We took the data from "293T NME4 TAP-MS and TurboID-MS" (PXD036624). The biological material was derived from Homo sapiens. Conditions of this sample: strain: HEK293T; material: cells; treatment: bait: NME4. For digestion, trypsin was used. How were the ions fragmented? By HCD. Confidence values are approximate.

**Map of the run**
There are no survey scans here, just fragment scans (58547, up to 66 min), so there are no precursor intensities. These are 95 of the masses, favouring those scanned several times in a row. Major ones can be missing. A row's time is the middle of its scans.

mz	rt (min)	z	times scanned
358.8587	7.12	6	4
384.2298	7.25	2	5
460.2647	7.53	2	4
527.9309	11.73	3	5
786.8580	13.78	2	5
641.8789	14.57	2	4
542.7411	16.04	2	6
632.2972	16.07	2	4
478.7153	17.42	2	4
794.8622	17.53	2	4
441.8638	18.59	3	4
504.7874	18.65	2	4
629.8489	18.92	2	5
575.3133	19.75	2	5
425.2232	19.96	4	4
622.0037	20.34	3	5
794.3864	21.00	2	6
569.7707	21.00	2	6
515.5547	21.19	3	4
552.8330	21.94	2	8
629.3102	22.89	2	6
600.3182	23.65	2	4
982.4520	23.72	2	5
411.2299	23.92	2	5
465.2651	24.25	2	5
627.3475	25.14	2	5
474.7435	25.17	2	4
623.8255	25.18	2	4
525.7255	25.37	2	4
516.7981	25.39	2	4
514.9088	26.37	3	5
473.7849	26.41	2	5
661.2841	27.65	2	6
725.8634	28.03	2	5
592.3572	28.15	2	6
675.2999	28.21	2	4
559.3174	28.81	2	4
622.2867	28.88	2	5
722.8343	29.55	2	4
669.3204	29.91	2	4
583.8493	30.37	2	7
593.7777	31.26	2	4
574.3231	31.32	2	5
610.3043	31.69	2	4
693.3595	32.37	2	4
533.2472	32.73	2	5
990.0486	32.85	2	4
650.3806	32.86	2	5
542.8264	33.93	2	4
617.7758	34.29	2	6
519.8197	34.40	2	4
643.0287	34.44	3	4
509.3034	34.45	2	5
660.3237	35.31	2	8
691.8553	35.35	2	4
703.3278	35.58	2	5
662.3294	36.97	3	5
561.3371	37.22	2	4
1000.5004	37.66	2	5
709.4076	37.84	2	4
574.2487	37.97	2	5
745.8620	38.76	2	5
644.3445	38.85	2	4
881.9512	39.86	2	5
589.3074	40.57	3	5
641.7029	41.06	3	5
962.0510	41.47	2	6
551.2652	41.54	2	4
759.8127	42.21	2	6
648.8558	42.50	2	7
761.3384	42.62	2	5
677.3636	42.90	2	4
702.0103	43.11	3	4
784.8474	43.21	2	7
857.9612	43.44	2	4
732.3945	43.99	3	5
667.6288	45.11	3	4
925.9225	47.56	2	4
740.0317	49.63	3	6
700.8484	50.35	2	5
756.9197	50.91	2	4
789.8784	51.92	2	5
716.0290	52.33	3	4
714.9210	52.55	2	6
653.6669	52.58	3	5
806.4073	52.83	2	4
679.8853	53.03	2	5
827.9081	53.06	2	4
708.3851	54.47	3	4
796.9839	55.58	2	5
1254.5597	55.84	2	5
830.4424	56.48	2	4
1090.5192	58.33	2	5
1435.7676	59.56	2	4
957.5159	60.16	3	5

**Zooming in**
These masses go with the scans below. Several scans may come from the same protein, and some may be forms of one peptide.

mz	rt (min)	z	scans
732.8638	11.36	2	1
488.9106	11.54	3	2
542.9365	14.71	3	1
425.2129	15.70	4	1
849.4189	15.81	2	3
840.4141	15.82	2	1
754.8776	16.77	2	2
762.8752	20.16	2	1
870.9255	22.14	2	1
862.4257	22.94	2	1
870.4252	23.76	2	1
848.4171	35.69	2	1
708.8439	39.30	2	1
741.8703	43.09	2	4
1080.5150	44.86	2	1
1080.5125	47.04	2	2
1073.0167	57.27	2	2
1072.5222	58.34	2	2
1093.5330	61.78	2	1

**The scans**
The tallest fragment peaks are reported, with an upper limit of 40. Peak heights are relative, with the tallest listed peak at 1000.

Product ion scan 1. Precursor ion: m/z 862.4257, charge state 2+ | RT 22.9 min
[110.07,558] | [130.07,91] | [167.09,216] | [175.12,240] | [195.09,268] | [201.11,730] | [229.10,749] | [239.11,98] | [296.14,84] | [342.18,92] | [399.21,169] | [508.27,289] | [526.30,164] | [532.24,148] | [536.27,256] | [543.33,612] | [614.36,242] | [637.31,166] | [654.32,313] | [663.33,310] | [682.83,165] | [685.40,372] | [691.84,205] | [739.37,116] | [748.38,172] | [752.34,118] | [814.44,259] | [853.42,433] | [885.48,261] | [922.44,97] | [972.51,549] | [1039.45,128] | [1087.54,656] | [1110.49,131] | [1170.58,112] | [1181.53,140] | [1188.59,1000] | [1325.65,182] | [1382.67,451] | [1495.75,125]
Fragment ions: 175.12 -> y1 +R | 543.33 -> y5 | 614.36 -> y6 +A | 685.40 -> y7 +A | 814.44 -> y8 +E | 885.48 -> y9 +A | 972.51 -> y10 +S | 1087.54 -> y11 +D | 1188.59 -> y12 +T | 1325.65 -> y13 +H | 663.33 -> y13++ | 1382.67 -> y14 +G | 691.84 -> y14++ | 1495.75 -> y15 +I | 748.38 -> y15++ | 229.10 -> b2 +[Delta:H(2)C(2)]-AM | 342.18 -> b3 +I | 399.21 -> b4 +G | 536.27 -> b5 +H | 637.31 -> b6 +T | 752.34 -> b7 +D | 1039.45 -> b10 +SAE | 1110.49 -> b11 +A | 1181.53 -> b12 +A | 526.30 -> y5-NH3 | 1170.58 -> y12-H2O | 654.32 -> y13-H2O++ | 682.83 -> y14-H2O++ | 739.37 -> y15-H2O++ | 201.11 -> a2 | 508.27 -> a5 | 853.42 -> parent-H2O++ | 167.09 -> internal GH-CO | 195.09 -> internal GH | 239.11 -> internal HT | 296.14 -> internal GHT | 110.07 -> imm(H)
Sequence: [Delta:H(2)C(2)]-AMIGHTDSAEAAPGTIR
Conf.: 85%
Competing matches: other, probability 15%
Source protein: Nucleoside diphosphate kinase, mitochondrial (NME4, O00746)

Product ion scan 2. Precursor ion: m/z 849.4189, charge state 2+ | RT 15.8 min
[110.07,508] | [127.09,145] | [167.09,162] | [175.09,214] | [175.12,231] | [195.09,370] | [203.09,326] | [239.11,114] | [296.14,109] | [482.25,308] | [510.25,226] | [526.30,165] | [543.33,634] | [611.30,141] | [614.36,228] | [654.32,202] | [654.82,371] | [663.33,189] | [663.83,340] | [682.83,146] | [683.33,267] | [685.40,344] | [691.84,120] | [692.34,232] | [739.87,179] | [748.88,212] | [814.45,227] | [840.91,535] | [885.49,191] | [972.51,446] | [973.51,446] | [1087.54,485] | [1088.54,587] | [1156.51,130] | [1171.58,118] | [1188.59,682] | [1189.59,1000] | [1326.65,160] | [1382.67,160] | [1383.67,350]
Compared with scan 1, this peptide measures about 26.01 Da lighter. The peaks in common include that scan's y8, y9, y10, y11, y12, y13++, y14 and y14++. Moved by the same mass: scan 1's b2 to 203.09, b5 to 510.25, b6 to 611.30.
Fragment ions: 175.12 -> y1 +R | 543.33 -> y5 | 614.36 -> y6 +A | 685.40 -> y7 +A | 814.45 -> y8 +E | 885.49 -> y9 +A | 972.51 -> y10 +S | 1087.54 -> y11 +D | 1188.59 -> y12 +T | 663.33 -> y13++ +H | 1382.67 -> y14 +G | 691.84 -> y14++ | 203.09 -> b2 +AM | 510.25 -> b5 +IGH | 611.30 -> b6 +T | 526.30 -> y5-NH3 | 654.32 -> y13-H2O++ | 682.83 -> y14-H2O++ | 175.09 -> a2 | 482.25 -> a5 | 167.09 -> internal GH-CO | 195.09 -> internal GH | 239.11 -> internal HT | 296.14 -> internal GHT | 110.07 -> imm(H) | 973.51 -> y10 isotope | 1088.54 -> y11 isotope | 1189.59 -> y12 isotope
Sequence: AMIGHTDSAEAAPGTIR
Conf.: 99%
Competing matches: -
Source protein: Nucleoside diphosphate kinase, mitochondrial (NME4, O00746)

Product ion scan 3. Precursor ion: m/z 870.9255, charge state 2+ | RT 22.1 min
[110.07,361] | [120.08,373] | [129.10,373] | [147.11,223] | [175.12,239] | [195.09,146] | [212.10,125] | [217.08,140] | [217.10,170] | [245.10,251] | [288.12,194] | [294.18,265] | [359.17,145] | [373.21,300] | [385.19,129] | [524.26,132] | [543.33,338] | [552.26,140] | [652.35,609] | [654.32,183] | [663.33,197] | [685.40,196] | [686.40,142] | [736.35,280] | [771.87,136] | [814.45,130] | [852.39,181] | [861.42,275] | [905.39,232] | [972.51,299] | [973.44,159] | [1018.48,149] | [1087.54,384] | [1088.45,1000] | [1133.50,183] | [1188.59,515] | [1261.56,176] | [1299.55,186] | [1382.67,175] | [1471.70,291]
Against scan 2, the neutral mass is about 43.01 Da heavier. Shared peaks include that scan's y5, y7, y8, y10, y11, y12, y13++ and y14.
Fragment ions: 175.12 -> y1 +R | 543.33 -> y5 | 685.40 -> y7 +AA | 814.45 -> y8 +E | 972.51 -> y10 +SA | 1087.54 -> y11 +D | 1188.59 -> y12 +T | 663.33 -> y13++ +H | 1382.67 -> y14 +G | 654.32 -> y13-H2O++ | 288.12 -> internal SAE | 110.07 -> imm(H)
Sequence: [Carbamyl]-AMIGHTDSAEAAPGTIR
Conf.: 80%
Competing matches: other, probability 20%
Source protein: Nucleoside diphosphate kinase, mitochondrial (NME4, O00746), if the peptide is right

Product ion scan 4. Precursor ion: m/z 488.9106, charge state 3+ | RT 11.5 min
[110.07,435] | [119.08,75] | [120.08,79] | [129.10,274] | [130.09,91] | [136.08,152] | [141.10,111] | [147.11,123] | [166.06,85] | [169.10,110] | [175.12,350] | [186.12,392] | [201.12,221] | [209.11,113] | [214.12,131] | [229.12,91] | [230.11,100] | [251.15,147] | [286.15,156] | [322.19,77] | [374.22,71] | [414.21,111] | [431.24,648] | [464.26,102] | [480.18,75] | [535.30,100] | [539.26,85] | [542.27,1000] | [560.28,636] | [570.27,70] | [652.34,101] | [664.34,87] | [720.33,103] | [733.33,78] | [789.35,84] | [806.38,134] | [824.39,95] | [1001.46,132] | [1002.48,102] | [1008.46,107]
Fragment ions: 175.12 -> y1 +R | 374.22 -> y3 +AQ | 431.24 -> y4 +G | 560.28 -> y5 +E | 1001.46 -> y10 | 214.12 -> b2 +NV | 464.26 -> b4 +IH | 535.30 -> b5 +A | 806.38 -> b8 +SDS[Dehydrated] | 286.15 -> y2-NH3 | 414.21 -> y4-NH3 | 542.27 -> y5-H2O | 720.33 -> b7-NH3 | 789.35 -> b8-NH3 | 186.12 -> a2 | 141.10 -> internal S[Dehydrated]V-CO | 169.10 -> internal S[Dehydrated]V | 201.12 -> internal VE-CO | 209.11 -> internal HA | 229.12 -> internal VE | 251.15 -> internal IH | 322.19 -> internal IHA | 110.07 -> imm(H)
Sequence: NVIHASDS[Dehydrated]VEGAQR
Conf.: 50%
Competing matches: NVIHASD[Dehydrated]SVEGAQR, probability 15%; NVIHAS[Dehydrated]DSVEGAQR, probability 15%; other, probability 20%
The fragments leave the site open.
Source protein: Nucleoside diphosphate kinase, mitochondrial (NME4, O00746)

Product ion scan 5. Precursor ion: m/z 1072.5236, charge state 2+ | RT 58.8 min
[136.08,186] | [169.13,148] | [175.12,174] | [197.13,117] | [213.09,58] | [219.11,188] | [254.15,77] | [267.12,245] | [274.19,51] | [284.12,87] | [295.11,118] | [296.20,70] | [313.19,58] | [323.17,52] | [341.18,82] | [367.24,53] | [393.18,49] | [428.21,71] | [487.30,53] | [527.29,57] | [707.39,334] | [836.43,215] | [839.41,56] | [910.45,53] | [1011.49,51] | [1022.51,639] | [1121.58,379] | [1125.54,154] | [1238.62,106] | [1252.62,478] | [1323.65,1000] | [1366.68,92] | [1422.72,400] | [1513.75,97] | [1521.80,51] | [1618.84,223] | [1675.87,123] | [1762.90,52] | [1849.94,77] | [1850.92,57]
Fragment ions: 175.12 -> y1 +R | 274.19 -> y2 +V | 487.30 -> y4 +NV | 707.39 -> y6 +GY | 836.43 -> y7 +E | 1022.51 -> y8 +W | 1121.58 -> y9 +V | 1252.62 -> y10 +M | 1323.65 -> y11 +A | 1422.72 -> y12 +V | 1521.80 -> y13 +V | 1618.84 -> y14 +P | 1675.87 -> y15 +G | 1762.90 -> y16 +S | 1849.94 -> y17 +S | 295.11 -> b2 +YM | 267.12 -> a2 | 169.13 -> internal PV-CO | 197.13 -> internal PV | 254.15 -> internal GPV | 296.20 -> internal PVV | 313.19 -> internal NVV | 341.18 -> internal SGPV | 367.24 -> internal PVVA | 136.08 -> imm(Y)
Sequence: YMSSGPVVAMVWEGYNVVR
Conf.: 99%
Competing matches: -
Source protein: Nucleoside diphosphate kinase, mitochondrial (NME4, O00746)

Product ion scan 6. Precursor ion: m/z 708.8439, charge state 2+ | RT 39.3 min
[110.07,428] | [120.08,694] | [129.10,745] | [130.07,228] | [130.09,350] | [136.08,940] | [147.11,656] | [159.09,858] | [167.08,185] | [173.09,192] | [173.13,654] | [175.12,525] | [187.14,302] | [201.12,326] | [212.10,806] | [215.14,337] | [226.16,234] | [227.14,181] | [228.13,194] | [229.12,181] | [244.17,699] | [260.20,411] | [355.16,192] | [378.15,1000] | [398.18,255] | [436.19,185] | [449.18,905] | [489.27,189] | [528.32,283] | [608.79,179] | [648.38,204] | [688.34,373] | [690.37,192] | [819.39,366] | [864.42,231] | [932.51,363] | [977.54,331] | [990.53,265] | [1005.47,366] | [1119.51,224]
Fragment ions: 147.11 -> y1 +K | 244.17 -> y2 +P | 688.34 -> y6 | 819.39 -> y7 +M | 1005.47 -> y8 +W | 1119.51 -> y9 +N | 608.79 -> y10++ +P | 201.12 -> b2 +SL | 129.10 -> y1-H2O | 130.09 -> y1-NH3 | 226.16 -> y2-H2O | 227.14 -> y2-NH3 | 173.13 -> a2 | 398.18 -> internal PNW | 159.09 -> imm(W)
Sequence: SLPNWMNMAQPK
Conf.: 99%
Competing matches: -
Source protein: Exocyst complex component 4 (EXOC4, Q96A65)

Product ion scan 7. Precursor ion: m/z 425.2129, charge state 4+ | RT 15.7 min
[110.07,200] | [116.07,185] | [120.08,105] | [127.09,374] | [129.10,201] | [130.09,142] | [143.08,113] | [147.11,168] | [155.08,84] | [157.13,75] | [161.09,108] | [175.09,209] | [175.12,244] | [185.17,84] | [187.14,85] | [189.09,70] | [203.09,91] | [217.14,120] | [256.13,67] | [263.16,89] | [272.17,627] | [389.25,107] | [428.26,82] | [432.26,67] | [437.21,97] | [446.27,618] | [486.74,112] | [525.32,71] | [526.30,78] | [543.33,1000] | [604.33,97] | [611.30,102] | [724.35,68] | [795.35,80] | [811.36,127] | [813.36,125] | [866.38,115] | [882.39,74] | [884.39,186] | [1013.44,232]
Same neutral mass as scan 2, at another charge and at about the same time. Shared peaks include that scan's b2, b6, y1 and y5.
Fragment ions: 175.12 -> y1 +R | 389.25 -> y3 +TI | 446.27 -> y4 +G | 543.33 -> y5 +P | 272.17 -> y5++ | 203.09 -> b2 +AM | 611.30 -> b6 | 813.36 -> b8 +DS | 884.39 -> b9 +A | 1013.44 -> b10 +E | 428.26 -> y4-H2O | 525.32 -> y5-H2O | 526.30 -> y5-NH3 | 263.16 -> y5-H2O++ | 795.35 -> b8-H2O | 866.38 -> b9-H2O | 175.09 -> a2 | 127.09 -> internal PG-CO | 143.08 -> internal AA | 155.08 -> internal PG | 256.13 -> internal PGT | 110.07 -> imm(H)
Sequence: AMIGHTDSAEAAPGTIR
Conf.: 99%
Competing matches: -
Source protein: Nucleoside diphosphate kinase, mitochondrial (NME4, O00746)

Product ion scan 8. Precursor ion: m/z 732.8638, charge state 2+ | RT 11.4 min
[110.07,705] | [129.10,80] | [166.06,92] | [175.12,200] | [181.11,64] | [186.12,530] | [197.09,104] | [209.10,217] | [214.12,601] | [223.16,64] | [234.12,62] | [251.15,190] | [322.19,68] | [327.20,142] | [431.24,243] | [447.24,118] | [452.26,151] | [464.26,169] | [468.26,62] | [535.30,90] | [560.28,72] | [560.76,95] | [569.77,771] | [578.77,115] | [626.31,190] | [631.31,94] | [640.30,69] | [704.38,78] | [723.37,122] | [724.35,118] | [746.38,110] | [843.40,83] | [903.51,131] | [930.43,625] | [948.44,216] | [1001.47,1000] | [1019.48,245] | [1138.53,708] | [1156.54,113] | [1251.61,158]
Fragment ions: 175.12 -> y1 +R | 431.24 -> y4 +GAQ | 560.28 -> y5 +E | 746.38 -> y7 +SV | 843.40 -> y8 +D[Dehydrated] | 930.43 -> y9 +S | 1001.47 -> y10 +A | 1138.53 -> y11 +H | 569.77 -> y11++ | 1251.61 -> y12 +I | 626.31 -> y12++ | 214.12 -> b2 +NV | 327.20 -> b3 +I | 464.26 -> b4 +H | 535.30 -> b5 +A | 560.76 -> y11-H2O++ | 197.09 -> b2-NH3 | 447.24 -> b4-NH3 | 186.12 -> a2 | 724.35 -> parent-NH3++ | 181.11 -> internal HA-CO | 209.10 -> internal HA | 223.16 -> internal IH-CO | 251.15 -> internal IH | 322.19 -> internal IHA | 110.07 -> imm(H)
Sequence: NVIHASD[Dehydrated]SVEGAQR
Conf.: 75%
Competing matches: NVIHAS[Dehydrated]DSVEGAQR, probability 10%; other, probability 15%
The fragments leave the site open.
Source protein: Nucleoside diphosphate kinase, mitochondrial (NME4, O00746)

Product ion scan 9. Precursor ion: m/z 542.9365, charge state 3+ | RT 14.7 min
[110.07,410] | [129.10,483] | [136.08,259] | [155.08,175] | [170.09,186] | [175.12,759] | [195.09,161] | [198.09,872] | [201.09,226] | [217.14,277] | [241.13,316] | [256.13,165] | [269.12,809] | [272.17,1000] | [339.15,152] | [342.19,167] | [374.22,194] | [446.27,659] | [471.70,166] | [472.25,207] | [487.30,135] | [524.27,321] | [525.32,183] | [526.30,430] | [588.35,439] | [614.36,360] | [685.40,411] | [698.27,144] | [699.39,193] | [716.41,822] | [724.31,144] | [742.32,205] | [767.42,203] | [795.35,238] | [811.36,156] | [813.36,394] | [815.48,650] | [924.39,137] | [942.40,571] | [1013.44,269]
Compared with scan 7, this peptide measures about 71.03 Da lighter. Recurring here: scan 7's y1, y4 and y5++. Shifted by that mass: that scan's b8 to 742.32 (b7 here), b9 to 813.36 (b8 here), b10 to 942.40 (b9 here).
Fragment ions: 175.12 -> y1 +R | 446.27 -> y4 +GTI | 272.17 -> y5++ +P | 614.36 -> y6 +A | 685.40 -> y7 +A | 742.32 -> b7 | 813.36 -> b8 +A | 942.40 -> b9 +E | 471.70 -> b9++ | 1013.44 -> b10 +A | 526.30 -> y5-NH3 | 724.31 -> b7-H2O | 795.35 -> b8-H2O | 924.39 -> b9-H2O | 217.14 -> a2 | 155.08 -> internal PG | 195.09 -> internal GH | 201.09 -> internal AE | 256.13 -> internal PGT | 110.07 -> imm(H)
Sequence: MIGHTDSAEAAPGTIR
Conf.: 90%
Competing matches: -
Source protein: Nucleoside diphosphate kinase, mitochondrial (NME4, O00746)

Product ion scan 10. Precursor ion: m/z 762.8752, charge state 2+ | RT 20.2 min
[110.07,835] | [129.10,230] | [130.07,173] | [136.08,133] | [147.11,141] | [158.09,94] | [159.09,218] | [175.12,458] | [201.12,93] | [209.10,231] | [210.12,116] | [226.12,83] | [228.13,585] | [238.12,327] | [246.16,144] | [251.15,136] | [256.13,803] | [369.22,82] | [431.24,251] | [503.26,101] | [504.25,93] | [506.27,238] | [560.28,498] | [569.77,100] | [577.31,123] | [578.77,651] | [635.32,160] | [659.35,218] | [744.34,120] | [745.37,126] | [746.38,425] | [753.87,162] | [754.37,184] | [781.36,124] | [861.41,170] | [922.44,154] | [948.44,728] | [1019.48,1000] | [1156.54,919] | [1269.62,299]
Fragment ions: 175.12 -> y1 +R | 431.24 -> y4 +GAQ | 560.28 -> y5 +E | 659.35 -> y6 +V | 746.38 -> y7 +S | 861.41 -> y8 +D | 948.44 -> y9 +S | 1019.48 -> y10 +A | 1156.54 -> y11 +H | 578.77 -> y11++ | 1269.62 -> y12 +I | 635.32 -> y12++ | 256.13 -> b2 +[Acetyl]-NV | 369.22 -> b3 +I | 506.27 -> b4 +H | 577.31 -> b5 +A | 158.09 -> y1-NH3 | 569.77 -> y11-H2O++ | 238.12 -> b2-H2O | 228.13 -> a2 | 753.87 -> parent-H2O++ | 209.10 -> internal HA | 251.15 -> internal IH | 110.07 -> imm(H) | 754.37 -> parent-H2O++ isotope
Sequence: [Acetyl]-NVIHASDSVEGAQR
Conf.: 80%
Competing matches: other, probability 20%
Source protein: Nucleoside diphosphate kinase, mitochondrial (NME4, O00746), if the peptide is right

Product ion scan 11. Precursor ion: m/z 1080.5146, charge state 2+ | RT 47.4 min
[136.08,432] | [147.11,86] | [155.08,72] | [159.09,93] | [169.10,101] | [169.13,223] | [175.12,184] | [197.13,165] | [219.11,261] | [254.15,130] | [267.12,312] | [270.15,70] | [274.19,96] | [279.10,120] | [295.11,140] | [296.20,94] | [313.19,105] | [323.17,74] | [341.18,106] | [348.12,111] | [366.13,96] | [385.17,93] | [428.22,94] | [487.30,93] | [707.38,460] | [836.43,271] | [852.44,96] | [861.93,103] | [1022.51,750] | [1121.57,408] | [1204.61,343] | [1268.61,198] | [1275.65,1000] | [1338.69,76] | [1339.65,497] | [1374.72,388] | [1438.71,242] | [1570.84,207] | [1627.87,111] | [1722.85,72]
Compared with scan 5, this peptide measures about 15.98 Da heavier. Shared peaks include scan 5's b2, y1, y2, y4, y6, y7, y8 and y9. Shifted by that mass: that scan's y10 to 1268.61, y11 to 1339.65, y12 to 1438.71.
Fragment ions: 175.12 -> y1 +R | 274.19 -> y2 +V | 487.30 -> y4 +NV | 707.38 -> y6 +GY | 836.43 -> y7 +E | 1022.51 -> y8 +W | 1121.57 -> y9 +V | 1268.61 -> y10 +M[Oxidation] | 1339.65 -> y11 +A | 1438.71 -> y12 +V | 295.11 -> b2 +YM | 1204.61 -> y10-CH4SO | 1275.65 -> y11-CH4SO | 1374.72 -> y12-CH4SO | 1570.84 -> y14-CH4SO | 1627.87 -> y15-CH4SO | 267.12 -> a2 | 155.08 -> internal GP | 169.13 -> internal PV-CO | 197.13 -> internal PV | 254.15 -> internal GPV | 296.20 -> internal PVV | 313.19 -> internal NVV | 341.18 -> internal SGPV | 136.08 -> imm(Y) | 159.09 -> imm(W)
Sequence: YMSSGPVVAM[Oxidation]VWEGYNVVR
Conf.: 99%
Competing matches: -
Source protein: Nucleoside diphosphate kinase, mitochondrial (NME4, O00746)

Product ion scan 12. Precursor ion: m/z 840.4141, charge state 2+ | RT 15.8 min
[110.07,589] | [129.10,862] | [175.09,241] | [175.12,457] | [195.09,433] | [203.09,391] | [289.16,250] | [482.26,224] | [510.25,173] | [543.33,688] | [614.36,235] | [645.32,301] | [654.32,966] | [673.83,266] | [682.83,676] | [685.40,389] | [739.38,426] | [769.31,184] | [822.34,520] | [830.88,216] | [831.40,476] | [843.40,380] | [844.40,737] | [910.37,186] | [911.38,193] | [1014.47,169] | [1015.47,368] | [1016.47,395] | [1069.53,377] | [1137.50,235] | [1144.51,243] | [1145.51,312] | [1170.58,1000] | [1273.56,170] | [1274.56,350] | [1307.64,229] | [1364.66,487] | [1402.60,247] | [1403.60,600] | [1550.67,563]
Fragment ions: 175.12 -> y1 +R | 543.33 -> y5 | 614.36 -> y6 +A | 685.40 -> y7 +A | 1069.53 -> y11 | 1170.58 -> y12 +T | 1307.64 -> y13 +H | 654.32 -> y13++ | 1364.66 -> y14 +G | 682.83 -> y14++ | 739.38 -> y15++ +I | 203.09 -> b2 +AM | 510.25 -> b5 +IGH | 1137.50 -> b12 | 645.32 -> y13-H2O++ | 673.83 -> y14-H2O++ | 1273.56 -> b14-H2O | 175.09 -> a2 | 482.26 -> a5 | 195.09 -> internal GH | 110.07 -> imm(H)
Sequence: AMIGHTD[Dehydrated]SAEAAPGTIR
Conf.: 35%
Competing matches: AMIGHTDS[Dehydrated]AEAAPGTIR, probability 35%; AMIGHTDSAE[Dehydrated]AAPGTIR, probability 20%
The fragments leave the site open.
Source protein: Nucleoside diphosphate kinase, mitochondrial (NME4, O00746)

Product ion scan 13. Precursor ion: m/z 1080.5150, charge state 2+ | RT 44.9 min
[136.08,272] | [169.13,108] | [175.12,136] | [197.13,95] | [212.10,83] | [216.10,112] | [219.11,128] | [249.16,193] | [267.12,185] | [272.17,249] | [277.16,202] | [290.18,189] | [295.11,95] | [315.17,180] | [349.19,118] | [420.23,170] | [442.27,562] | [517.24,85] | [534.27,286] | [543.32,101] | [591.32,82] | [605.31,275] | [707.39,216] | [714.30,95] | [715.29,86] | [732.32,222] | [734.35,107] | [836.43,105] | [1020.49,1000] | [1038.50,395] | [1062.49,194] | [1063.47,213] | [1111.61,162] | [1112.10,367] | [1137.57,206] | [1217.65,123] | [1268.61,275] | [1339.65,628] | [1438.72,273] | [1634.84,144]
The same precursor as scan 11, but 3 min earlier. A modification may sit on another residue here, which would move the fragments between the two sites. The peaks in common include that scan's b2, y1, y6, y7, y10, y11 and y12.
Fragment ions: 175.12 -> y1 +R | 707.39 -> y6 | 836.43 -> y7 +E | 1038.50 -> y8 +W[Oxidation] | 1137.57 -> y9 +V | 1268.61 -> y10 +M | 1339.65 -> y11 +A | 1438.72 -> y12 +V | 1634.84 -> y14 +PV | 295.11 -> b2 +YM | 1020.49 -> y8-H2O | 267.12 -> a2 | 169.13 -> internal PV-CO | 197.13 -> internal PV | 136.08 -> imm(Y)
Sequence: YMSSGPVVAMVW[Oxidation]EGYNVVR
Conf.: 98%
Competing matches: -
Source protein: Nucleoside diphosphate kinase, mitochondrial (NME4, O00746)

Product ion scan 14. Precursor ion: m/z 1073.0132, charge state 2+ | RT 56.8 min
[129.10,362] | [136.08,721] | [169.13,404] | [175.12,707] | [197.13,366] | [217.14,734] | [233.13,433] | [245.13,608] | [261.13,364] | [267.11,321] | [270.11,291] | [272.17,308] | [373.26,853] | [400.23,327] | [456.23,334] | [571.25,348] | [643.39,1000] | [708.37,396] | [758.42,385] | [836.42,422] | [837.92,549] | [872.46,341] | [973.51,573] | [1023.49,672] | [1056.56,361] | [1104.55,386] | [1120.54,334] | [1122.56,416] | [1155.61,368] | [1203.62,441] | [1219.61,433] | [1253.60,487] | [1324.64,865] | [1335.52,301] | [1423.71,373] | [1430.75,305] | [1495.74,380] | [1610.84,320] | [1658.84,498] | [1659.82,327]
Relative to scan 5, the neutral mass is about 0.98 Da heavier. The peaks in common include scan 5's y1. Shifted by that mass: scan 5's y6 to 708.37, y8 to 1023.49, y9 to 1122.56, y10 to 1253.60, y11 to 1324.64.
Fragment ions: 175.12 -> y1 +R | 373.26 -> y3 +VV | 708.37 -> y6 +GYN[Deamidated] | 1023.49 -> y8 +WE | 1122.56 -> y9 +V | 1253.60 -> y10 +M | 1324.64 -> y11 +A | 1423.71 -> y12 +V | 1104.55 -> y9-H2O | 1658.84 -> y15-H2O | 1659.82 -> y15-NH3 | 267.11 -> a2 | 136.08 -> imm(Y)
Sequence: YMSSGPVVAMVWEGYN[Deamidated]VVR
Conf.: 90%
Competing matches: -
Source protein: Nucleoside diphosphate kinase, mitochondrial (NME4, O00746)

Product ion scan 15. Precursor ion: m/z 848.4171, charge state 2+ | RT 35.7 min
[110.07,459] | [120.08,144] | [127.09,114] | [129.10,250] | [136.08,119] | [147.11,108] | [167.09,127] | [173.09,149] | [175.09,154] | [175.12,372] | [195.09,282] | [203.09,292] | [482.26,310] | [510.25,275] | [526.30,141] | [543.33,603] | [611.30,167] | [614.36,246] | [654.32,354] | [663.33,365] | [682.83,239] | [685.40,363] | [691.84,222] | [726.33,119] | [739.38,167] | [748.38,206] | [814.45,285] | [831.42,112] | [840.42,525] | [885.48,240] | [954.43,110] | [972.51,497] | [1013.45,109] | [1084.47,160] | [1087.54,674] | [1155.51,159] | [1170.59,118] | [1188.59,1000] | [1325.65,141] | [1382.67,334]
Fragment ions: none
Sequence: unassigned

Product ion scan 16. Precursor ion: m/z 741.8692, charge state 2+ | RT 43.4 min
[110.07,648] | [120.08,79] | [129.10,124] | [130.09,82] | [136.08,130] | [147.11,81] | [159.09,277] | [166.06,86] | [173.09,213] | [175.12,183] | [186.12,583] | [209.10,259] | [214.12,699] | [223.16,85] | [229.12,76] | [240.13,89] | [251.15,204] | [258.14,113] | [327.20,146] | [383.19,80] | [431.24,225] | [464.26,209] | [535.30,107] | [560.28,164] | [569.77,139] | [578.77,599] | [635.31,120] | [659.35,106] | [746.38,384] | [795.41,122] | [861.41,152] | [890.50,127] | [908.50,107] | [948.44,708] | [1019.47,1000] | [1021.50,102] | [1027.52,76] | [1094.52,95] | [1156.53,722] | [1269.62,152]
Fragment ions: 175.12 -> y1 +R | 431.24 -> y4 +GAQ | 560.28 -> y5 +E | 659.35 -> y6 +V | 746.38 -> y7 +S | 861.41 -> y8 +D | 948.44 -> y9 +S | 1019.47 -> y10 +A | 1156.53 -> y11 +H | 578.77 -> y11++ | 1269.62 -> y12 +I | 635.31 -> y12++ | 214.12 -> b2 +NV | 327.20 -> b3 +I | 464.26 -> b4 +H | 535.30 -> b5 +A | 569.77 -> y11-H2O++ | 186.12 -> a2 | 209.10 -> internal HA | 223.16 -> internal IH-CO | 229.12 -> internal VE | 251.15 -> internal IH | 110.07 -> imm(H)
Sequence: NVIHASDSVEGAQR
Conf.: 99%
Competing matches: -
Source protein: Nucleoside diphosphate kinase, mitochondrial (NME4, O00746)

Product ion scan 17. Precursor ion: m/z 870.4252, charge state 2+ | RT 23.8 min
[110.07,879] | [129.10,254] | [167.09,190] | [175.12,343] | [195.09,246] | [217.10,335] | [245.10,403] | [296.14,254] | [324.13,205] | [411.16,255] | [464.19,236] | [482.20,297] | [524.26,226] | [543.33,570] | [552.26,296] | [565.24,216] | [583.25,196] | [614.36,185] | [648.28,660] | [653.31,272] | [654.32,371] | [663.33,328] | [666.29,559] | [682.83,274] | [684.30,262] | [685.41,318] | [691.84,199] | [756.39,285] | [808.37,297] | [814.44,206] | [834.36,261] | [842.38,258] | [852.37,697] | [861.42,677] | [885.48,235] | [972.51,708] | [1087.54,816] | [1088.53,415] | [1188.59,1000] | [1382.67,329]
Against scan 1, this peptide measures about 16.00 Da heavier. The peaks in common include that scan's y8, y9, y10, y11, y12, y13++, y14 and y14++. Moved by the same mass: scan 1's b2 to 245.10, b5 to 552.26, b6 to 653.31.
Fragment ions: 175.12 -> y1 +R | 543.33 -> y5 | 614.36 -> y6 +A | 685.41 -> y7 +A | 814.44 -> y8 +E | 885.48 -> y9 +A | 972.51 -> y10 +S | 1087.54 -> y11 +D | 1188.59 -> y12 +T | 663.33 -> y13++ +H | 1382.67 -> y14 +G | 691.84 -> y14++ | 245.10 -> b2 +[Delta:H(2)C(2)]-AM[Oxidation] | 552.26 -> b5 +IGH | 653.31 -> b6 +T | 654.32 -> y13-H2O++ | 682.83 -> y14-H2O++ | 217.10 -> a2 | 524.26 -> a5 | 861.42 -> parent-H2O++ | 167.09 -> internal GH-CO | 195.09 -> internal GH | 296.14 -> internal GHT | 411.16 -> internal GHTD | 110.07 -> imm(H)
Sequence: [Delta:H(2)C(2)]-AM[Oxidation]IGHTDSAEAAPGTIR
Conf.: 85%
Competing matches: other, probability 15%
Source protein: Nucleoside diphosphate kinase, mitochondrial (NME4, O00746)

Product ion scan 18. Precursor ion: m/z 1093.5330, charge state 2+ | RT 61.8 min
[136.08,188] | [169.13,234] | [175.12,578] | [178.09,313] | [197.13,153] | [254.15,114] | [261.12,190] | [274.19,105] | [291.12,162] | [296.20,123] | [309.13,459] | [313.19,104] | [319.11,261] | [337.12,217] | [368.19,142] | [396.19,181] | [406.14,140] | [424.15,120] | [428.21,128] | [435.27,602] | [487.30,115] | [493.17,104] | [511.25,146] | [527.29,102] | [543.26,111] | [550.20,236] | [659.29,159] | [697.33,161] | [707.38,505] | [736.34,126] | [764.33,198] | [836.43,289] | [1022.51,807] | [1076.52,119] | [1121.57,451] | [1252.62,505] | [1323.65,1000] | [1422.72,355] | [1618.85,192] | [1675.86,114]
Against scan 13, the neutral mass is about 26.04 Da heavier. Recurring here: scan 13's y1, y6 and y7.
Fragment ions: 175.12 -> y1 +R | 274.19 -> y2 +V | 487.30 -> y4 +NV | 707.38 -> y6 +GY | 836.43 -> y7 +E | 1022.51 -> y8 +W | 1121.57 -> y9 +V | 1252.62 -> y10 +M | 1323.65 -> y11 +A | 1422.72 -> y12 +V | 1618.85 -> y14 +PV | 1675.86 -> y15 +G | 337.12 -> b2 +[Delta:H(2)C(2)]-YM[Oxidation] | 424.15 -> b3 +S | 764.33 -> b7 | 319.11 -> b2-H2O | 406.14 -> b3-H2O | 493.17 -> b4-H2O | 550.20 -> b5-H2O | 309.13 -> a2 | 736.34 -> a7 | 169.13 -> internal PV-CO | 197.13 -> internal PV | 254.15 -> internal GPV | 296.20 -> internal PVV | 313.19 -> internal NVV | 136.08 -> imm(Y)
Sequence: [Delta:H(2)C(2)]-YM[Oxidation]SSGPVVAMVWEGYNVVR
Conf.: 90%
Competing matches: -
Source protein: Nucleoside diphosphate kinase, mitochondrial (NME4, O00746)

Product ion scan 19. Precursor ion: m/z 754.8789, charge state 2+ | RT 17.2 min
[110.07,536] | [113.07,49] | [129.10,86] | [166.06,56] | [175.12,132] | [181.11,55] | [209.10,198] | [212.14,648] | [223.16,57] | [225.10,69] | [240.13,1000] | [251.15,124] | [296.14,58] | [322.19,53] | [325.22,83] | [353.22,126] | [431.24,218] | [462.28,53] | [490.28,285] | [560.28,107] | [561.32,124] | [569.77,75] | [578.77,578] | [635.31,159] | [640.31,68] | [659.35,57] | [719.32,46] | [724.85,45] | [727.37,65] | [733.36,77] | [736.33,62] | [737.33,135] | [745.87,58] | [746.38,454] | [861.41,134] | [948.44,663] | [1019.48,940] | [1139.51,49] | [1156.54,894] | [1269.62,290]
Against scan 16, this peptide measures about 26.02 Da heavier. Shared peaks include that scan's y7, y8, y9, y10, y11, y11++, y12 and y12++. Moved by the same mass: scan 16's b2 to 240.13, b3 to 353.22, b4 to 490.28, b5 to 561.32.
Fragment ions: 175.12 -> y1 +R | 431.24 -> y4 +GAQ | 560.28 -> y5 +E | 659.35 -> y6 +V | 746.38 -> y7 +S | 861.41 -> y8 +D | 948.44 -> y9 +S | 1019.48 -> y10 +A | 1156.54 -> y11 +H | 578.77 -> y11++ | 1269.62 -> y12 +I | 635.31 -> y12++ | 240.13 -> b2 +[Delta:H(2)C(2)]-NV | 353.22 -> b3 +I | 490.28 -> b4 +H | 561.32 -> b5 +A | 1139.51 -> y11-NH3 | 569.77 -> y11-H2O++ | 113.07 -> a1 | 212.14 -> a2 | 325.22 -> a3 | 462.28 -> a4 | 745.87 -> parent-H2O++ | 181.11 -> internal HA-CO | 209.10 -> internal HA | 223.16 -> internal IH-CO | 251.15 -> internal IH | 296.14 -> internal HAS | 322.19 -> internal IHA | 110.07 -> imm(H)
Sequence: [Delta:H(2)C(2)]-NVIHASDSVEGAQR
Conf.: 85%
Competing matches: other, probability 15%
Source protein: Nucleoside diphosphate kinase, mitochondrial (NME4, O00746)

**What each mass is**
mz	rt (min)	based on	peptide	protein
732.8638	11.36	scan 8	NVIHASD[Dehydrated]SVEGAQR (site uncertain)	NME4
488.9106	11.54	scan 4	NVIHASDS[Dehydrated]VEGAQR (site uncertain)	NME4
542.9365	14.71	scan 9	MIGHTDSAEAAPGTIR	NME4
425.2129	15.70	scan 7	AMIGHTDSAEAAPGTIR	NME4
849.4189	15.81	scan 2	AMIGHTDSAEAAPGTIR	NME4
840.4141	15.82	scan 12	AMIGHTD[Dehydrated]SAEAAPGTIR (site uncertain)	NME4
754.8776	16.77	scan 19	[Delta:H(2)C(2)]-NVIHASDSVEGAQR	NME4
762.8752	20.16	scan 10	[Acetyl]-NVIHASDSVEGAQR (uncertain)	NME4, if the peptide is right
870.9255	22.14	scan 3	[Carbamyl]-AMIGHTDSAEAAPGTIR (uncertain)	NME4, if the peptide is right
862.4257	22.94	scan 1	[Delta:H(2)C(2)]-AMIGHTDSAEAAPGTIR	NME4
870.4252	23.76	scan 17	[Delta:H(2)C(2)]-AM[Oxidation]IGHTDSAEAAPGTIR	NME4
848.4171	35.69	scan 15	no label	-
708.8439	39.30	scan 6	SLPNWMNMAQPK	EXOC4
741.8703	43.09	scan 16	NVIHASDSVEGAQR	NME4
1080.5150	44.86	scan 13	YMSSGPVVAMVW[Oxidation]EGYNVVR	NME4
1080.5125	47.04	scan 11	YMSSGPVVAM[Oxidation]VWEGYNVVR	NME4
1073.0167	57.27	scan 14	YMSSGPVVAMVWEGYN[Deamidated]VVR	NME4
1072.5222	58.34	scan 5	YMSSGPVVAMVWEGYNVVR	NME4
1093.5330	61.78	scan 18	[Delta:H(2)C(2)]-YM[Oxidation]SSGPVVAMVWEGYNVVR	NME4

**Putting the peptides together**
- Scans 1, 2, 4, 5, 7, 8, 9, 11, 12, 13, 14, 16, 17, 18 and 19: 4 peptides of Nucleoside diphosphate kinase, mitochondrial (NME4, O00746). These scans cover residues 100-118, 122-138 and 148-161 of its 187 residues. Scans 3 and 10 may belong here too.